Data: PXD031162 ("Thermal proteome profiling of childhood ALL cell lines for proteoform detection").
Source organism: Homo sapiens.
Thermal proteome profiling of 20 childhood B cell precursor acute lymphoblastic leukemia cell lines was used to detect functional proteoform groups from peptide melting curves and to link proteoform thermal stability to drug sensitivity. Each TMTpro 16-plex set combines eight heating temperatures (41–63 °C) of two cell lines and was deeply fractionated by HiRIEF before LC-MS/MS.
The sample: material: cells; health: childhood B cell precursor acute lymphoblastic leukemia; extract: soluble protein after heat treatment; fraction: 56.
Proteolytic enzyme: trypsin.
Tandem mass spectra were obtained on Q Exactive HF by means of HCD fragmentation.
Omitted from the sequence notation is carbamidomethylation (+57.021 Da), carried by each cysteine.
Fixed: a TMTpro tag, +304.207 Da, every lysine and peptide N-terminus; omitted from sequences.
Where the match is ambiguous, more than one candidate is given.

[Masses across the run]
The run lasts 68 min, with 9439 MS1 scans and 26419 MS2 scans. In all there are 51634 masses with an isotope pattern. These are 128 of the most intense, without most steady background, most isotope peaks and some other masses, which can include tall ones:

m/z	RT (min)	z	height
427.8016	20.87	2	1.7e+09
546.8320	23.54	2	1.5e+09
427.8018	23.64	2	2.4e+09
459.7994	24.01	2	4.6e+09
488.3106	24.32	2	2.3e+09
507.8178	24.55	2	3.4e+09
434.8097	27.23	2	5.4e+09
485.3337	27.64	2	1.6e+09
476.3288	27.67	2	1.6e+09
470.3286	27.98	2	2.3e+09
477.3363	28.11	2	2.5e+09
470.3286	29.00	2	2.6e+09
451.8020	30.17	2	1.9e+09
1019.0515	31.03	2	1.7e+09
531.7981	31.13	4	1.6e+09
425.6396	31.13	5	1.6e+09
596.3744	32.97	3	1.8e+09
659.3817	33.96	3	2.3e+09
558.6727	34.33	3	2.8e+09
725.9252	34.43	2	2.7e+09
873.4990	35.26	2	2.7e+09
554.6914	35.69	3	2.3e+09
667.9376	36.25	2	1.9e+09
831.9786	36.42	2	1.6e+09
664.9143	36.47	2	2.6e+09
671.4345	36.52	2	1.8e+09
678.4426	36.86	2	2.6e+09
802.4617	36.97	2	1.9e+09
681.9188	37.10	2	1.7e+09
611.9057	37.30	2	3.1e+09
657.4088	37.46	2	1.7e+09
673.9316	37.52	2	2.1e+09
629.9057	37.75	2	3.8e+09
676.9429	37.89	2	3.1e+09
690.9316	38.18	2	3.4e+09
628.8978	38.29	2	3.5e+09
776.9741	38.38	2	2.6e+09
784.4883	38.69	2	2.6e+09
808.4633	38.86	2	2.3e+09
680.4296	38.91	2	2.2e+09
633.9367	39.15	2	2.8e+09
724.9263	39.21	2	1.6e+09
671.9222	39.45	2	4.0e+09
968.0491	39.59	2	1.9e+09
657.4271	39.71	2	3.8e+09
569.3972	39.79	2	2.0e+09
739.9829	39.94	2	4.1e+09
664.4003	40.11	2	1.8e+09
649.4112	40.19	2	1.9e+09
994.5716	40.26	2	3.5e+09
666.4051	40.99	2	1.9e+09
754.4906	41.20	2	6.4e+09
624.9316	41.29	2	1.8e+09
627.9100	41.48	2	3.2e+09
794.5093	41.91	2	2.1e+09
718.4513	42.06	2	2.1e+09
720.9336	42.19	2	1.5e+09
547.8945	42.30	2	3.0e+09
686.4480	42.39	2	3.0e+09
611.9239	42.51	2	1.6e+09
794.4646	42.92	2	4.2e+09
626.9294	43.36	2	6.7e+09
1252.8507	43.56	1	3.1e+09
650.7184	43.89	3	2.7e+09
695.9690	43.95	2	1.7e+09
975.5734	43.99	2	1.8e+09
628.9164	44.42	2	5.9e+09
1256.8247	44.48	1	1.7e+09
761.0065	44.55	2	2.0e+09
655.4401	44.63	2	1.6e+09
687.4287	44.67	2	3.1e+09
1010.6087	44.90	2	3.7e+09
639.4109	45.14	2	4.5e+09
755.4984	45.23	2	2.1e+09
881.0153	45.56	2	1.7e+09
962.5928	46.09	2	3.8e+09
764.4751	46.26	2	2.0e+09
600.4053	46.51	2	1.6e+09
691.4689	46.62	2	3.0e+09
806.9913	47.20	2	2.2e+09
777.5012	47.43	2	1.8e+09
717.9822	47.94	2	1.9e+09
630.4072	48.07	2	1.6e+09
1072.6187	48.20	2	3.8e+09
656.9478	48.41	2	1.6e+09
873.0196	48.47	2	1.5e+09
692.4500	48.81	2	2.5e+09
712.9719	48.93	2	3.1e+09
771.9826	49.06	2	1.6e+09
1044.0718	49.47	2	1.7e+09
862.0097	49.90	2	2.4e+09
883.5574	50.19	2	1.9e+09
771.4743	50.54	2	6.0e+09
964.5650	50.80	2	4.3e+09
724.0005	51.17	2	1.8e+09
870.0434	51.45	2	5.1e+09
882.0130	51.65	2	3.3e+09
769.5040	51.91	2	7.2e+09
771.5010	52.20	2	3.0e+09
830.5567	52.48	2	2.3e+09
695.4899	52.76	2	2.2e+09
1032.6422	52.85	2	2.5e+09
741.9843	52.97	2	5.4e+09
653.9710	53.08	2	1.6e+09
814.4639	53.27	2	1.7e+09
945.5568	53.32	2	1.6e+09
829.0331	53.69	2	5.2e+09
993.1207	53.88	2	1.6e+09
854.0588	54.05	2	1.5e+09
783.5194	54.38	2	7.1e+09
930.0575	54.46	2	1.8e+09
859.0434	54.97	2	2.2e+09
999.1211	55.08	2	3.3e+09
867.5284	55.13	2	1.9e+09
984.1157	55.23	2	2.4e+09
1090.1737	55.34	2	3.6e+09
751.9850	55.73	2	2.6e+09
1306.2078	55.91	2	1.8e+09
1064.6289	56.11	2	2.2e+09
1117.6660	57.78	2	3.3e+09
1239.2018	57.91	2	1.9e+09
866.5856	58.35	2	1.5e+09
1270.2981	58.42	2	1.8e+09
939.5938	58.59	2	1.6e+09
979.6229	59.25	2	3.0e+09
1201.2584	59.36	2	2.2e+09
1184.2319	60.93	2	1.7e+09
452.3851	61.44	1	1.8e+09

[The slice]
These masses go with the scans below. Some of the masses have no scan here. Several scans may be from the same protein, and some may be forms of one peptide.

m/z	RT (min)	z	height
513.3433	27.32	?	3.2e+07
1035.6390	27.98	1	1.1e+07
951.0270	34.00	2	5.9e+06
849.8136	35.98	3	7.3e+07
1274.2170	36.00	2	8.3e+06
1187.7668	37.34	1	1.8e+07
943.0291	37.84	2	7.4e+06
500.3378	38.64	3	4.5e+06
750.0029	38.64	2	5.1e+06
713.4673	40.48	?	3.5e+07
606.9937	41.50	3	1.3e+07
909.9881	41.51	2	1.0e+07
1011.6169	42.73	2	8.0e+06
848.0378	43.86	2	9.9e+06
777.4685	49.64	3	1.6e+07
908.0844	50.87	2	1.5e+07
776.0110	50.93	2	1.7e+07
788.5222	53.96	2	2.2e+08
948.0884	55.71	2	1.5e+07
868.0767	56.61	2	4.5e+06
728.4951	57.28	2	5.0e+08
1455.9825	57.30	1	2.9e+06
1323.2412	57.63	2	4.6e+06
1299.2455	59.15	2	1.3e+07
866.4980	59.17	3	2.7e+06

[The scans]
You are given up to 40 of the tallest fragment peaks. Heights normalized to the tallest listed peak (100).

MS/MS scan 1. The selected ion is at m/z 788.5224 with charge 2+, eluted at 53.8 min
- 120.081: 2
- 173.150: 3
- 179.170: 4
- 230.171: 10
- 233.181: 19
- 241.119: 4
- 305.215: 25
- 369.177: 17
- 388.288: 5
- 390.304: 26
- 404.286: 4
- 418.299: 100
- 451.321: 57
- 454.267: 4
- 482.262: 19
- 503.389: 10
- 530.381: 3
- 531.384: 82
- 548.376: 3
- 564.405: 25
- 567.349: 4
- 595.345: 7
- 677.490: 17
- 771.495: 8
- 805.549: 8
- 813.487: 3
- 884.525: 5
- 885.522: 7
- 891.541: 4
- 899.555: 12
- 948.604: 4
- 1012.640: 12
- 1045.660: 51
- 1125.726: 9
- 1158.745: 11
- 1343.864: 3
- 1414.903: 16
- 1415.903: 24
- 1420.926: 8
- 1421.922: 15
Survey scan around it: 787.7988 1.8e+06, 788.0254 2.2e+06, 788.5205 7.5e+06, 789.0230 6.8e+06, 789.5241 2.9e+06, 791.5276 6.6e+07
Best match: LLPE(+14.02)QLIK
How sure: 90%
Peak labels:
241.119	internal-PE(+14.02)
305.215	cleaved tag
369.177	internal-PE(+14.02)Q
390.304	a1
418.299	b1
451.321	y1
482.262	internal-LPE(+14.02)Q
503.389	a2
531.384	b2
564.405	y2
595.345	internal-PE(+14.02)QLI
677.490	y3
771.495	b4
805.549	y4
899.555	b5
948.604	y5
1012.640	b6
1045.660	y6
1125.726	b7
1158.745	y7

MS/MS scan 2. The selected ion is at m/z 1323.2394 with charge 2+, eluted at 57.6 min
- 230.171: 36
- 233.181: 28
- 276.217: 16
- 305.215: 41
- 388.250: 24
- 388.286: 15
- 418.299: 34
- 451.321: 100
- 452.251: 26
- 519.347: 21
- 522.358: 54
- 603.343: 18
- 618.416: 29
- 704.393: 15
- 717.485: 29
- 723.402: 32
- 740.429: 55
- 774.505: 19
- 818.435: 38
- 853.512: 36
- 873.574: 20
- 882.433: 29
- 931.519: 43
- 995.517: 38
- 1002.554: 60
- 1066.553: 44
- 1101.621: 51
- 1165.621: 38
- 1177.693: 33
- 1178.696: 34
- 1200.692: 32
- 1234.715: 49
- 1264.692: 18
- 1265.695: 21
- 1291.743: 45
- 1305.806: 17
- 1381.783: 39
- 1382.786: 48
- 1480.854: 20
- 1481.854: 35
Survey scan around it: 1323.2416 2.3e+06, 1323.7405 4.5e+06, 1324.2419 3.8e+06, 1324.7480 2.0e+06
Best match: M(+15.99)TNTNLAVVFGPNLLW(+31.99)AK
How sure: 90%
Peak labels:
305.215	cleaved tag
451.321	y1
452.251	b1
522.358	y2
603.343	b3-CH4SO
704.393	b4-CH4SO
723.402	y3-NH3
740.429	y3
818.435	b5-CH4SO
853.512	y4
882.433	b5
931.519	b6-CH4SO
995.517	b6
1002.554	b7-CH4SO
1066.553	b7
1101.621	b8-CH4SO
1165.621	b8
1177.693	y7
1178.696	y7 isotope
1200.692	b9-CH4SO
1234.715	y8
1264.692	b9
1265.695	b9 isotope
1381.783	y9
1382.786	y9 isotope
1480.854	y10
1481.854	y10 isotope

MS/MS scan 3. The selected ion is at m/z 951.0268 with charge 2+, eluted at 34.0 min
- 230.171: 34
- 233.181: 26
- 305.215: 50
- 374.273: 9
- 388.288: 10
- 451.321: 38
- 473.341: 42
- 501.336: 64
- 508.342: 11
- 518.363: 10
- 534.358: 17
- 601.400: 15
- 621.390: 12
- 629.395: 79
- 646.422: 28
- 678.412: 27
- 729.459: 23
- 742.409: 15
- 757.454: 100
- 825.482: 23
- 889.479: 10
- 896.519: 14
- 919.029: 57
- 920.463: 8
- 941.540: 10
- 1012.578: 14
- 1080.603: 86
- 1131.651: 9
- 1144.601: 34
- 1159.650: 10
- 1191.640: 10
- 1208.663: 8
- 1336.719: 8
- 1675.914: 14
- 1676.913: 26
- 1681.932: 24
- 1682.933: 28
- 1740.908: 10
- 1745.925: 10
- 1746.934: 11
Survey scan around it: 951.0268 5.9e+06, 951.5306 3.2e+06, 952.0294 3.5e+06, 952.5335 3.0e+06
Best match: PVQQPSAFGSM(+15.99)K
How sure: 99%
Peak labels:
305.215	cleaved tag
374.273	a1
451.321	y1
473.341	a2
501.336	b2
534.358	y2-CH4SO
601.400	a3
621.390	y3-CH4SO
629.395	b3
678.412	y4-CH4SO
729.459	a4
742.409	y4
757.454	b4
825.482	y5-CH4SO
889.479	y5
896.519	y6-CH4SO
919.029	parent-CH4SO++
941.540	b6
1012.578	b7
1080.603	y8-CH4SO
1131.651	a8
1144.601	y8
1159.650	b8
1208.663	y9-CH4SO
1336.719	y10-CH4SO

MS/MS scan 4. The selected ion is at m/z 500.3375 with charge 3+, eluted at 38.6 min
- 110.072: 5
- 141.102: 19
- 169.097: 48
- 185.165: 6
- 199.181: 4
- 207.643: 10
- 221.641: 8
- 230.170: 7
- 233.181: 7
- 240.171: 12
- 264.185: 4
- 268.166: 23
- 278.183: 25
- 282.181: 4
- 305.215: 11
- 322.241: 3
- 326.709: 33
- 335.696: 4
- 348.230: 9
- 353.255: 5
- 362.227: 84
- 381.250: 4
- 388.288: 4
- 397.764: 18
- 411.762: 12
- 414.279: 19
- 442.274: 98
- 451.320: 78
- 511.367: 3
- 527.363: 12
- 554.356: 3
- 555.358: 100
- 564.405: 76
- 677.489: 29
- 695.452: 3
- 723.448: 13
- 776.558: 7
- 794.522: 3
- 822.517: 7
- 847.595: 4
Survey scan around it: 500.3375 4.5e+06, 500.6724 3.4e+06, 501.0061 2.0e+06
Best match: HLPAVILK
How sure: 95%
Peak labels:
110.072	imm. H
141.102	internal-PA-CO
169.097	internal-PA
221.641	b1++
268.166	internal-PAV
278.183	b2++
282.181	internal-LPA
305.215	cleaved tag
326.709	b3++
362.227	b4++
381.250	internal-LPAV
411.762	b5++
414.279	a1
442.274	b1
451.320	y1
527.363	a2
555.358	b2
564.405	y2
677.489	y3
695.452	a4
723.448	b4
776.558	y4
794.522	a5
822.517	b5
847.595	y5

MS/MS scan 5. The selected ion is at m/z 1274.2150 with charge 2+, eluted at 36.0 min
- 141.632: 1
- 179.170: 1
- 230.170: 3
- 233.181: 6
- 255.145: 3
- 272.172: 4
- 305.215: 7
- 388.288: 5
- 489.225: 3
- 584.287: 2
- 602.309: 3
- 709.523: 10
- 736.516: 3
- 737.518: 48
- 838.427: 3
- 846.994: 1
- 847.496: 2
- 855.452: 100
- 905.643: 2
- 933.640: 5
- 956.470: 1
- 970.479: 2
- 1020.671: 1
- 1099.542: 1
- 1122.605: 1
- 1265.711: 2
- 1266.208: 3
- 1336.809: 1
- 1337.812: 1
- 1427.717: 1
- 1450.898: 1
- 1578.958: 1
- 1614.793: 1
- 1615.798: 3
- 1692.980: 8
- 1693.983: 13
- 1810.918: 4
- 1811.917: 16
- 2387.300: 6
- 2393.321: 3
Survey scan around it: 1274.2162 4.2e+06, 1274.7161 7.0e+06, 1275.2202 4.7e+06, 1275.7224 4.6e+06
Best match: KPVSTTNLQDPGVLGCPR
How sure: 99%
Peak labels:
255.145	y2-NH3
272.172	y2
305.215	cleaved tag
489.225	y4
584.287	internal-PGVLGC
602.309	y5
709.523	a1
737.518	b1
838.427	y8-NH3
846.994	b10++
847.496	b10++ isotope
855.452	y8
905.643	a3
933.640	b3
970.479	y9
1020.671	b4
1265.711	parent-NH3++
1266.208	parent-NH3++ isotope
1336.809	b7
1337.812	b7 isotope
1614.793	y15
1692.980	b10
1693.983	b10 isotope
1810.918	y17

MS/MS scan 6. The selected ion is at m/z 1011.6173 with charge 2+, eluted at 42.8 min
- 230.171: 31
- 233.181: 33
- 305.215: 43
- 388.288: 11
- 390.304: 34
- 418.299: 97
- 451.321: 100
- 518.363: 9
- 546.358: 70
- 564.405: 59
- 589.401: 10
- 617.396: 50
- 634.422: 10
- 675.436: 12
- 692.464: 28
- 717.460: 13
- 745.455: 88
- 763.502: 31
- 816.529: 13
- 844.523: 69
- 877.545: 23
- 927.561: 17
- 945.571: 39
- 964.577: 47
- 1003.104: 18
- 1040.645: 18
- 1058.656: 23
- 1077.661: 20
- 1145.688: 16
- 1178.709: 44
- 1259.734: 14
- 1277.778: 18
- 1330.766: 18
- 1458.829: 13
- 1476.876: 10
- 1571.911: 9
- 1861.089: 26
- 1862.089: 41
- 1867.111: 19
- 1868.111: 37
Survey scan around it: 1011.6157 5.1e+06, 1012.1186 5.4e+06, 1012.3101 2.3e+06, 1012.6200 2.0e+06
Best match: LQAQVTLSNAQLK
How sure: 99%
Peak labels:
305.215	cleaved tag
390.304	a1
418.299	b1
451.321	y1
518.363	a2
546.358	b2
564.405	y2
589.401	a3
617.396	b3
675.436	y3-NH3
692.464	y3
717.460	a4
745.455	b4
763.502	y4
816.529	a5
844.523	b5
877.545	y5
927.561	b6-H2O
945.571	b6
964.577	y6
1003.104	parent-NH3++
1040.645	b7-H2O
1058.656	b7
1077.661	y7
1145.688	b8
1178.709	y8
1259.734	b9
1277.778	y9
1330.766	b10
1458.829	b11
1476.876	y11
1571.911	b12

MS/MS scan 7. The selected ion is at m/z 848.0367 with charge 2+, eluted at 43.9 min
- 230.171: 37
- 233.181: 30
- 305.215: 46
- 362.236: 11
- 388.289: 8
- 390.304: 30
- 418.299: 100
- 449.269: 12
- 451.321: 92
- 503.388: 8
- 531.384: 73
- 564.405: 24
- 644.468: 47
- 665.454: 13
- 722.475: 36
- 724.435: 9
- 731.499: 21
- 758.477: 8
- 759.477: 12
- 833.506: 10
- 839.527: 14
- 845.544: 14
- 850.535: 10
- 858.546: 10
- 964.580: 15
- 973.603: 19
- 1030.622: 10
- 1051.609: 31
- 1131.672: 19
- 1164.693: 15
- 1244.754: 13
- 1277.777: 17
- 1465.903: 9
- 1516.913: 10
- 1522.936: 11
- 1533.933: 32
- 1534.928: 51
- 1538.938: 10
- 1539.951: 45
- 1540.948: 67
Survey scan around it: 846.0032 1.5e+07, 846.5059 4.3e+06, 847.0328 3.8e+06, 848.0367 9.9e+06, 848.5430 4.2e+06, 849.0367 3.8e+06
Best match: LLLSNQGTIK
How sure: 99%
Peak labels:
305.215	cleaved tag
390.304	a1
418.299	b1
451.321	y1
503.388	a2
531.384	b2
564.405	y2
644.468	b3
665.454	y3
722.475	y4
731.499	b4
833.506	y5-NH3
839.527	parent-NH3++
845.544	b5
850.535	y5
964.580	y6
973.603	b6
1030.622	b7
1051.609	y7
1131.672	b8
1164.693	y8
1244.754	b9
1277.777	y9

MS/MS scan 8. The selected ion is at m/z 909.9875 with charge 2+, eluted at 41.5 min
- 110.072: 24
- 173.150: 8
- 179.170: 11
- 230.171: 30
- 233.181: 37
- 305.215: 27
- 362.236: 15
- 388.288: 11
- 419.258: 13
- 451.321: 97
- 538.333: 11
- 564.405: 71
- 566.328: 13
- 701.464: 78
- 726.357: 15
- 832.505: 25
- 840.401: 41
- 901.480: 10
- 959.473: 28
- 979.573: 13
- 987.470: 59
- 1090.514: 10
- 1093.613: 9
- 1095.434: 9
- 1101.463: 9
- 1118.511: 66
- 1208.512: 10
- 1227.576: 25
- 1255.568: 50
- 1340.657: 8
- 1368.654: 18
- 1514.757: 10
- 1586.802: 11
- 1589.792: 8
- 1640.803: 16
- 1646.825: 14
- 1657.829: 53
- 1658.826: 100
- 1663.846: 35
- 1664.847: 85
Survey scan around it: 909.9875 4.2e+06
Best match: GGFCNFMHLK
How sure: 99%
Peak labels:
110.072	imm. H
305.215	cleaved tag
362.236	b1
419.258	b2
451.321	y1
538.333	a3
564.405	y2
566.328	b3
701.464	y3
726.357	b4
832.505	y4
840.401	b5
901.480	parent-NH3++
959.473	a6
979.573	y5
987.470	b6
1090.514	a7
1093.613	y6
1118.511	b7
1227.576	a8
1255.568	b8
1340.657	a9
1368.654	b9

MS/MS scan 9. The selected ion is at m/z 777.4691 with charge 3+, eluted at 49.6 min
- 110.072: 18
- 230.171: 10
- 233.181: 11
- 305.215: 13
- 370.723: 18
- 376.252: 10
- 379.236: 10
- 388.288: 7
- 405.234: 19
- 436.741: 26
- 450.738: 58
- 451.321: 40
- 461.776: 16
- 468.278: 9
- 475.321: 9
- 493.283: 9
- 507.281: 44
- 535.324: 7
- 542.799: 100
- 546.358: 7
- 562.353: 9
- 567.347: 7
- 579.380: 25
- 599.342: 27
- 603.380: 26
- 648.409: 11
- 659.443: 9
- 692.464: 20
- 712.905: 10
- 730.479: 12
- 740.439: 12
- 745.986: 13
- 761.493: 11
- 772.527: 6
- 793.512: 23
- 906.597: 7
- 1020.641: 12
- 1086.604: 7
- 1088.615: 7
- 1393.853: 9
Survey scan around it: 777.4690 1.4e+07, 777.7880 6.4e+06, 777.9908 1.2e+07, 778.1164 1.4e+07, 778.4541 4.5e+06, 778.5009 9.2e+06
Best match: AVQHCLALLNLTLQK
How sure: 99%
Peak labels:
110.072	imm. H
305.215	cleaved tag
370.723	b4++
376.252	b1
450.738	b5++
451.321	y1
475.321	b2
507.281	b6++
542.799	b7++
562.353	y2-NH3
579.380	y2
599.342	b8++
603.380	b3
692.464	y3
712.905	b10++
740.439	b4
793.512	y4
906.597	y5
1020.641	y6

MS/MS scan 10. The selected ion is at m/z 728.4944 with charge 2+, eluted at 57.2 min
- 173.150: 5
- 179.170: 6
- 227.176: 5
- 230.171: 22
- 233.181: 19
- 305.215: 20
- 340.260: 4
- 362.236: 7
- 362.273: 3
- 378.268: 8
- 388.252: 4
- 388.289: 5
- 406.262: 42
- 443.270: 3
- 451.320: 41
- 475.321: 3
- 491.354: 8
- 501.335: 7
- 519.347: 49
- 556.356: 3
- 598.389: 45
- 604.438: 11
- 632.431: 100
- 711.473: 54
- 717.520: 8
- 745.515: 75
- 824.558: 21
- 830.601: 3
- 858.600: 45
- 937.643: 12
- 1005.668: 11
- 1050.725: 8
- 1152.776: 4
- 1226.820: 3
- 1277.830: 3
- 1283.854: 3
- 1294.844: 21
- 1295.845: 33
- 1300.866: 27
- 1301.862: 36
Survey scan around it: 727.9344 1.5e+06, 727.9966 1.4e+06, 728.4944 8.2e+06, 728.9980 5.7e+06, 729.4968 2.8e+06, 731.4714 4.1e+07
Best match: TLLILFK
How sure: 95%
Peak labels:
227.176	internal-LL
305.215	cleaved tag
340.260	internal-LLI
378.268	a1
406.262	b1
451.320	y1
491.354	a2
501.335	b2-H2O
519.347	b2
598.389	y2
604.438	a3
632.431	b3
711.473	y3
717.520	a4
745.515	b4
824.558	y4
830.601	a5
858.600	b5
937.643	y5
1005.668	b6
1050.725	y6

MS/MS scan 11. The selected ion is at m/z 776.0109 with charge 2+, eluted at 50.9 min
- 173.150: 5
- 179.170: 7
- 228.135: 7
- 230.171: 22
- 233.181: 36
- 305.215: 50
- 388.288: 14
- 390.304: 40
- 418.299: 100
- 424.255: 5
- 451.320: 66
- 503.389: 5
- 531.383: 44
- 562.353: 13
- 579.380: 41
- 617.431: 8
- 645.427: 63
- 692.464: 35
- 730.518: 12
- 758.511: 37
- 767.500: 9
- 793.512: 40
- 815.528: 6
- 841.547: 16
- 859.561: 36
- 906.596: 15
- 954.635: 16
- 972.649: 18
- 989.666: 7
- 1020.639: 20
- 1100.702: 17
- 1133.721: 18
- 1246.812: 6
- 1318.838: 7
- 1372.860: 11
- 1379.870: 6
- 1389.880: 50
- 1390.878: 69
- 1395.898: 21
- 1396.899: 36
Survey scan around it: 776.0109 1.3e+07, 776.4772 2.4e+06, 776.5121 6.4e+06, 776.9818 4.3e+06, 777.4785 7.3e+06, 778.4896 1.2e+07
Against scan 9, the neutral mass is about 779.38 Da lighter. Shared peaks include scan 9's y1, y2, y3, y4, y5 and y6.
Best match: LLNLTLQK
How sure: 99%
Peak labels:
228.135	internal-LN
305.215	cleaved tag
390.304	a1
418.299	b1
451.320	y1
503.389	a2
531.383	b2
562.353	y2-NH3
579.380	y2
617.431	a3
645.427	b3
692.464	y3
730.518	a4
758.511	b4
767.500	parent-NH3++
793.512	y4
841.547	b5-H2O
859.561	b5
906.596	y5
954.635	b6-H2O
972.649	b6
1020.639	y6
1100.702	b7
1133.721	y7

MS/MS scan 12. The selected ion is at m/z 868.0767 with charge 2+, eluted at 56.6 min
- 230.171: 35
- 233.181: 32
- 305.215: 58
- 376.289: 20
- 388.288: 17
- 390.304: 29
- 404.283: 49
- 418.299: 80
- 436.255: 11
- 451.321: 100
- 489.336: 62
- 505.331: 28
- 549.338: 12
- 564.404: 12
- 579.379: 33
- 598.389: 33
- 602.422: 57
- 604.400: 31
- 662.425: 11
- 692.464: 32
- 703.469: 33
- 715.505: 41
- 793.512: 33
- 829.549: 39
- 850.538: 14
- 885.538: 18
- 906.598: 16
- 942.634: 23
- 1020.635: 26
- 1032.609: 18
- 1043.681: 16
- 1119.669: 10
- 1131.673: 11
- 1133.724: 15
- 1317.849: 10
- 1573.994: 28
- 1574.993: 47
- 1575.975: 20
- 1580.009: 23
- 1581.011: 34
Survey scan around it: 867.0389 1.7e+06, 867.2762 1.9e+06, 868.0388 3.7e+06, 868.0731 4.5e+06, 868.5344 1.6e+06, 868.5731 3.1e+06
Against scan 11, the neutral mass is about 184.13 Da heavier. Shared peaks include that scan's b1, y1, y2, y3, y4, y5, y6 and y7. Moved by the same mass: that scan's b2 to 715.505 (b4 here), b3 to 829.549 (b5 here), b4 to 942.634 (b6 here), b5 to 1043.681 (b7 here).
Best match: LALLNLTLQK
How sure: 99%
Peak labels:
305.215	cleaved tag
390.304	a1
418.299	b1
451.321	y1
489.336	b2
579.379	y2
602.422	b3
692.464	y3
715.505	b4
793.512	y4
829.549	b5
906.598	y5
942.634	b6
1020.635	y6
1043.681	b7
1133.724	y7
1317.849	y9

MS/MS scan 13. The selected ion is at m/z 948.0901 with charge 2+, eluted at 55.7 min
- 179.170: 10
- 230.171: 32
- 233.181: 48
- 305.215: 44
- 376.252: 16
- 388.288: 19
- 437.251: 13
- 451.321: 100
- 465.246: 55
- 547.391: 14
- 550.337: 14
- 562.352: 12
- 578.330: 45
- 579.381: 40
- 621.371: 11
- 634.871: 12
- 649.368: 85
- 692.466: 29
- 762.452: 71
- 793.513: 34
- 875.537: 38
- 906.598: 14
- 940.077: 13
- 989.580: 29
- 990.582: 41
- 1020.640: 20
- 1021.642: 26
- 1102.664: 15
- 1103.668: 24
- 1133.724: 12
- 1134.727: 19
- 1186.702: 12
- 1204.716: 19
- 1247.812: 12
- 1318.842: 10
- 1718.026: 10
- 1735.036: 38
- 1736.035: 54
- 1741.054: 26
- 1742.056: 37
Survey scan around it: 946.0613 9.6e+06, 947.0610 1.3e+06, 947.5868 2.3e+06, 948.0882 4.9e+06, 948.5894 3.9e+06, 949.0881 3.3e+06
Compared with scan 12, this peptide measures about 160.03 Da heavier. Recurring here: scan 12's y1, y2, y3, y4, y5, y6 and y7. Moved by the same mass: scan 12's b1 to 578.330 (b2 here), b2 to 649.368 (b3 here), b3 to 762.452 (b4 here), b4 to 875.537 (b5 here), b5 to 989.580 (b6 here).
Best match: CLALLNLTLQK
How sure: 99%
Peak labels:
305.215	cleaved tag
437.251	a1
451.321	y1
465.246	b1
550.337	a2
562.352	y2-NH3
578.330	b2
579.381	y2
621.371	a3
649.368	b3
692.466	y3
762.452	b4
793.513	y4
875.537	b5
906.598	y5
989.580	b6
1020.640	y6
1102.664	b7
1133.724	y7

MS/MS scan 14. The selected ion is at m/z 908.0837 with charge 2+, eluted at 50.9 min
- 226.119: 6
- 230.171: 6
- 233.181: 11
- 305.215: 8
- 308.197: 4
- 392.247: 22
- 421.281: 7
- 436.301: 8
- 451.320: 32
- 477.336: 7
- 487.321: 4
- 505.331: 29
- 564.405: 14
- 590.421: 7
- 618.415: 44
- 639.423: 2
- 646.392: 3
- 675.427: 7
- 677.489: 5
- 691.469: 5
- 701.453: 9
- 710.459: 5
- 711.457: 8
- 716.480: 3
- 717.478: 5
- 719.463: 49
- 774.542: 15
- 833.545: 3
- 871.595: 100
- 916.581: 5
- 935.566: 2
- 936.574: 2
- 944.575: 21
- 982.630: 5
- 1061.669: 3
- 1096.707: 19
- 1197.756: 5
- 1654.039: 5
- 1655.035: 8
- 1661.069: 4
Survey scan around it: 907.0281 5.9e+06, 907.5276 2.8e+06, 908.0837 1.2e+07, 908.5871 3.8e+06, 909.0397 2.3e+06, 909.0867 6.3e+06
Best match: SLLTPQPPLLK
How sure: 99%
Peak labels:
226.119	internal-PQ
305.215	cleaved tag
308.197	internal-PPL
392.247	b1
421.281	internal-PPLL
436.301	y5++
451.320	y1
477.336	a2
487.321	b2-H2O
505.331	b2
564.405	y2
590.421	a3
618.415	b3
646.392	internal-PQPPLL
677.489	y3
691.469	a4
701.453	b4-H2O
719.463	b4
774.542	y4
871.595	y5
916.581	a6
944.575	b6
982.630	y6-NH3
1096.707	y7
1197.756	y8

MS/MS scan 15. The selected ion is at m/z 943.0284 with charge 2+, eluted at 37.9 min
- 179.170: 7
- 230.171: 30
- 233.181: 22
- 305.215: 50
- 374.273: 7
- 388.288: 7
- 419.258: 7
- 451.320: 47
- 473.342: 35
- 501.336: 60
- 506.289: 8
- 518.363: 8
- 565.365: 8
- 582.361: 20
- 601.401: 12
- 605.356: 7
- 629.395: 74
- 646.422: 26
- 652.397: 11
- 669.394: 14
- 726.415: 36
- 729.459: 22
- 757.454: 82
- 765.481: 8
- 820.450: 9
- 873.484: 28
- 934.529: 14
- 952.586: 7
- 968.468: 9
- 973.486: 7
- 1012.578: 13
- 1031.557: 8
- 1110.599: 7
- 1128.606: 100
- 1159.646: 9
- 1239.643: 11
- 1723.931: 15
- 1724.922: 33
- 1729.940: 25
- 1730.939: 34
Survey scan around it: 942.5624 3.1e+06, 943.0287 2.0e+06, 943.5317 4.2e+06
Compared with scan 3, the neutral mass is about 16.00 Da lighter. Shared peaks include scan 3's b2, b3, b4, b7, b8 and y1. Moved by the same mass: that scan's y4 to 726.415, y5 to 873.484, y8 to 1128.606.
Best match: PVQQPSAFGSMK
How sure: 99%
Peak labels:
305.215	cleaved tag
374.273	a1
451.320	y1
473.342	a2
501.336	b2
582.361	y2
601.401	a3
629.395	b3
669.394	y3
726.415	y4
729.459	a4
757.454	b4
873.484	y5
1012.578	b7
1031.557	y7
1110.599	y8-H2O
1128.606	y8
1159.646	b8
1239.643	y9-NH3

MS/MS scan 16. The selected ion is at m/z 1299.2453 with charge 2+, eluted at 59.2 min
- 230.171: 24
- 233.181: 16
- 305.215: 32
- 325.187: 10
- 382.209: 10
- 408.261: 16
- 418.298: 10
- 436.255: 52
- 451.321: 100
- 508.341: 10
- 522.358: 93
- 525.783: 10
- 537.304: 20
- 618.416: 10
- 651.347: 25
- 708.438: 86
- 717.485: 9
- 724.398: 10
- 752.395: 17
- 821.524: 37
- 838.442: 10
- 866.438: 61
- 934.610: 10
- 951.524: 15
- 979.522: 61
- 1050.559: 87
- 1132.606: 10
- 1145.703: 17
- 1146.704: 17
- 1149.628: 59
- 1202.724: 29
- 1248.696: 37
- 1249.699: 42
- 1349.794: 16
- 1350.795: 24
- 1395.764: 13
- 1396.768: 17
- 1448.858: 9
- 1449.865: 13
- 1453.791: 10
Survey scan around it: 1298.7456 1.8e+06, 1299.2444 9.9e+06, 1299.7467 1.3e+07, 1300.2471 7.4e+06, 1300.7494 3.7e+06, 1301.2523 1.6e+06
Best match: MTNTNLAVVFGPNLLWAK
How sure: 99%
Peak labels:
305.215	cleaved tag
325.187	internal-PNL
382.209	internal-GPNL
408.261	a1
436.255	b1
451.321	y1
522.358	y2
537.304	b2
651.347	b3
708.438	y3
724.398	a4
752.395	b4
821.524	y4
838.442	a5
866.438	b5
934.610	y5
951.524	a6
979.522	b6
1050.559	b7
1132.606	b8-NH3
1145.703	y7
1146.704	y7 isotope
1149.628	b8
1202.724	y8
1248.696	b9
1249.699	b9 isotope
1349.794	y9
1350.795	y9 isotope
1395.764	b10
1396.768	b10 isotope
1448.858	y10
1449.865	y10 isotope

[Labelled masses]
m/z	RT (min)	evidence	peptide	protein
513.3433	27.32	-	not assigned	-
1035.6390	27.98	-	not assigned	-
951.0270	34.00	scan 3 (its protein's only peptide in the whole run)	PVQQPSAFGSM(+15.99)K	GSK3B (rests on one peptide)
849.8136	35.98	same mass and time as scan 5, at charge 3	KPVSTTNLQDPGVLGCPR	NUP205
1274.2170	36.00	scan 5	KPVSTTNLQDPGVLGCPR	NUP205
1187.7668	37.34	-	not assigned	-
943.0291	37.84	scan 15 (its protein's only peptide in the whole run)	PVQQPSAFGSMK	GSK3B (rests on one peptide)
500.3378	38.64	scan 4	HLPAVILK	ARHGAP1 (or a close relative)
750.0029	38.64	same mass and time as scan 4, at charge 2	HLPAVILK	ARHGAP1 (or a close relative)
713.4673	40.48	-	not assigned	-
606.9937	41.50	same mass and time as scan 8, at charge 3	GGFCNFMHLK	U2AF1
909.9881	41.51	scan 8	GGFCNFMHLK	U2AF1
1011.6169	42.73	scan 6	LQAQVTLSNAQLK	TNIP1
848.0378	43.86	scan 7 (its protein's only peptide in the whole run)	LLLSNQGTIK	GAK (rests on one peptide)
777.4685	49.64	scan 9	AVQHCLALLNLTLQK	NUP205
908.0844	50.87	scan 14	SLLTPQPPLLK	NUP205
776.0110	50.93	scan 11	LLNLTLQK	NUP205
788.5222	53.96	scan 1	LLPE(+14.02)QLIK	NUP205 (or a close relative)
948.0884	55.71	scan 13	CLALLNLTLQK	NUP205
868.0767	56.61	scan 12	LALLNLTLQK	NUP205
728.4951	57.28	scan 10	TLLILFK	ARHGAP1 (or a close relative)
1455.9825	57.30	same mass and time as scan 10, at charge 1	TLLILFK	ARHGAP1 (or a close relative)
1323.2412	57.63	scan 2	M(+15.99)TNTNLAVVFGPNLLW(+31.99)AK	ARHGAP1
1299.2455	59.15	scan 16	MTNTNLAVVFGPNLLWAK	ARHGAP1
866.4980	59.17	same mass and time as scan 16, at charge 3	MTNTNLAVVFGPNLLWAK	ARHGAP1

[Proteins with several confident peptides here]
- Scans 1, 5, 9, 11, 12, 13 and 14: 7 peptides of Nuclear pore complex protein Nup205 (NUP205, Q92621). These scans cover residues 85-92, 845-859, 1013-1030 and 1538-1548 of its 2012 residues. 1 of the peptides could also come from a close relative.
- Scans 2, 4, 10 and 16: 3 peptides of Rho GTPase-activating protein 1 (ARHGAP1, Q07960). These scans cover residues 169-175, 312-319 and 387-404 of its 439 residues. 2 of the peptides could also come from a close relative.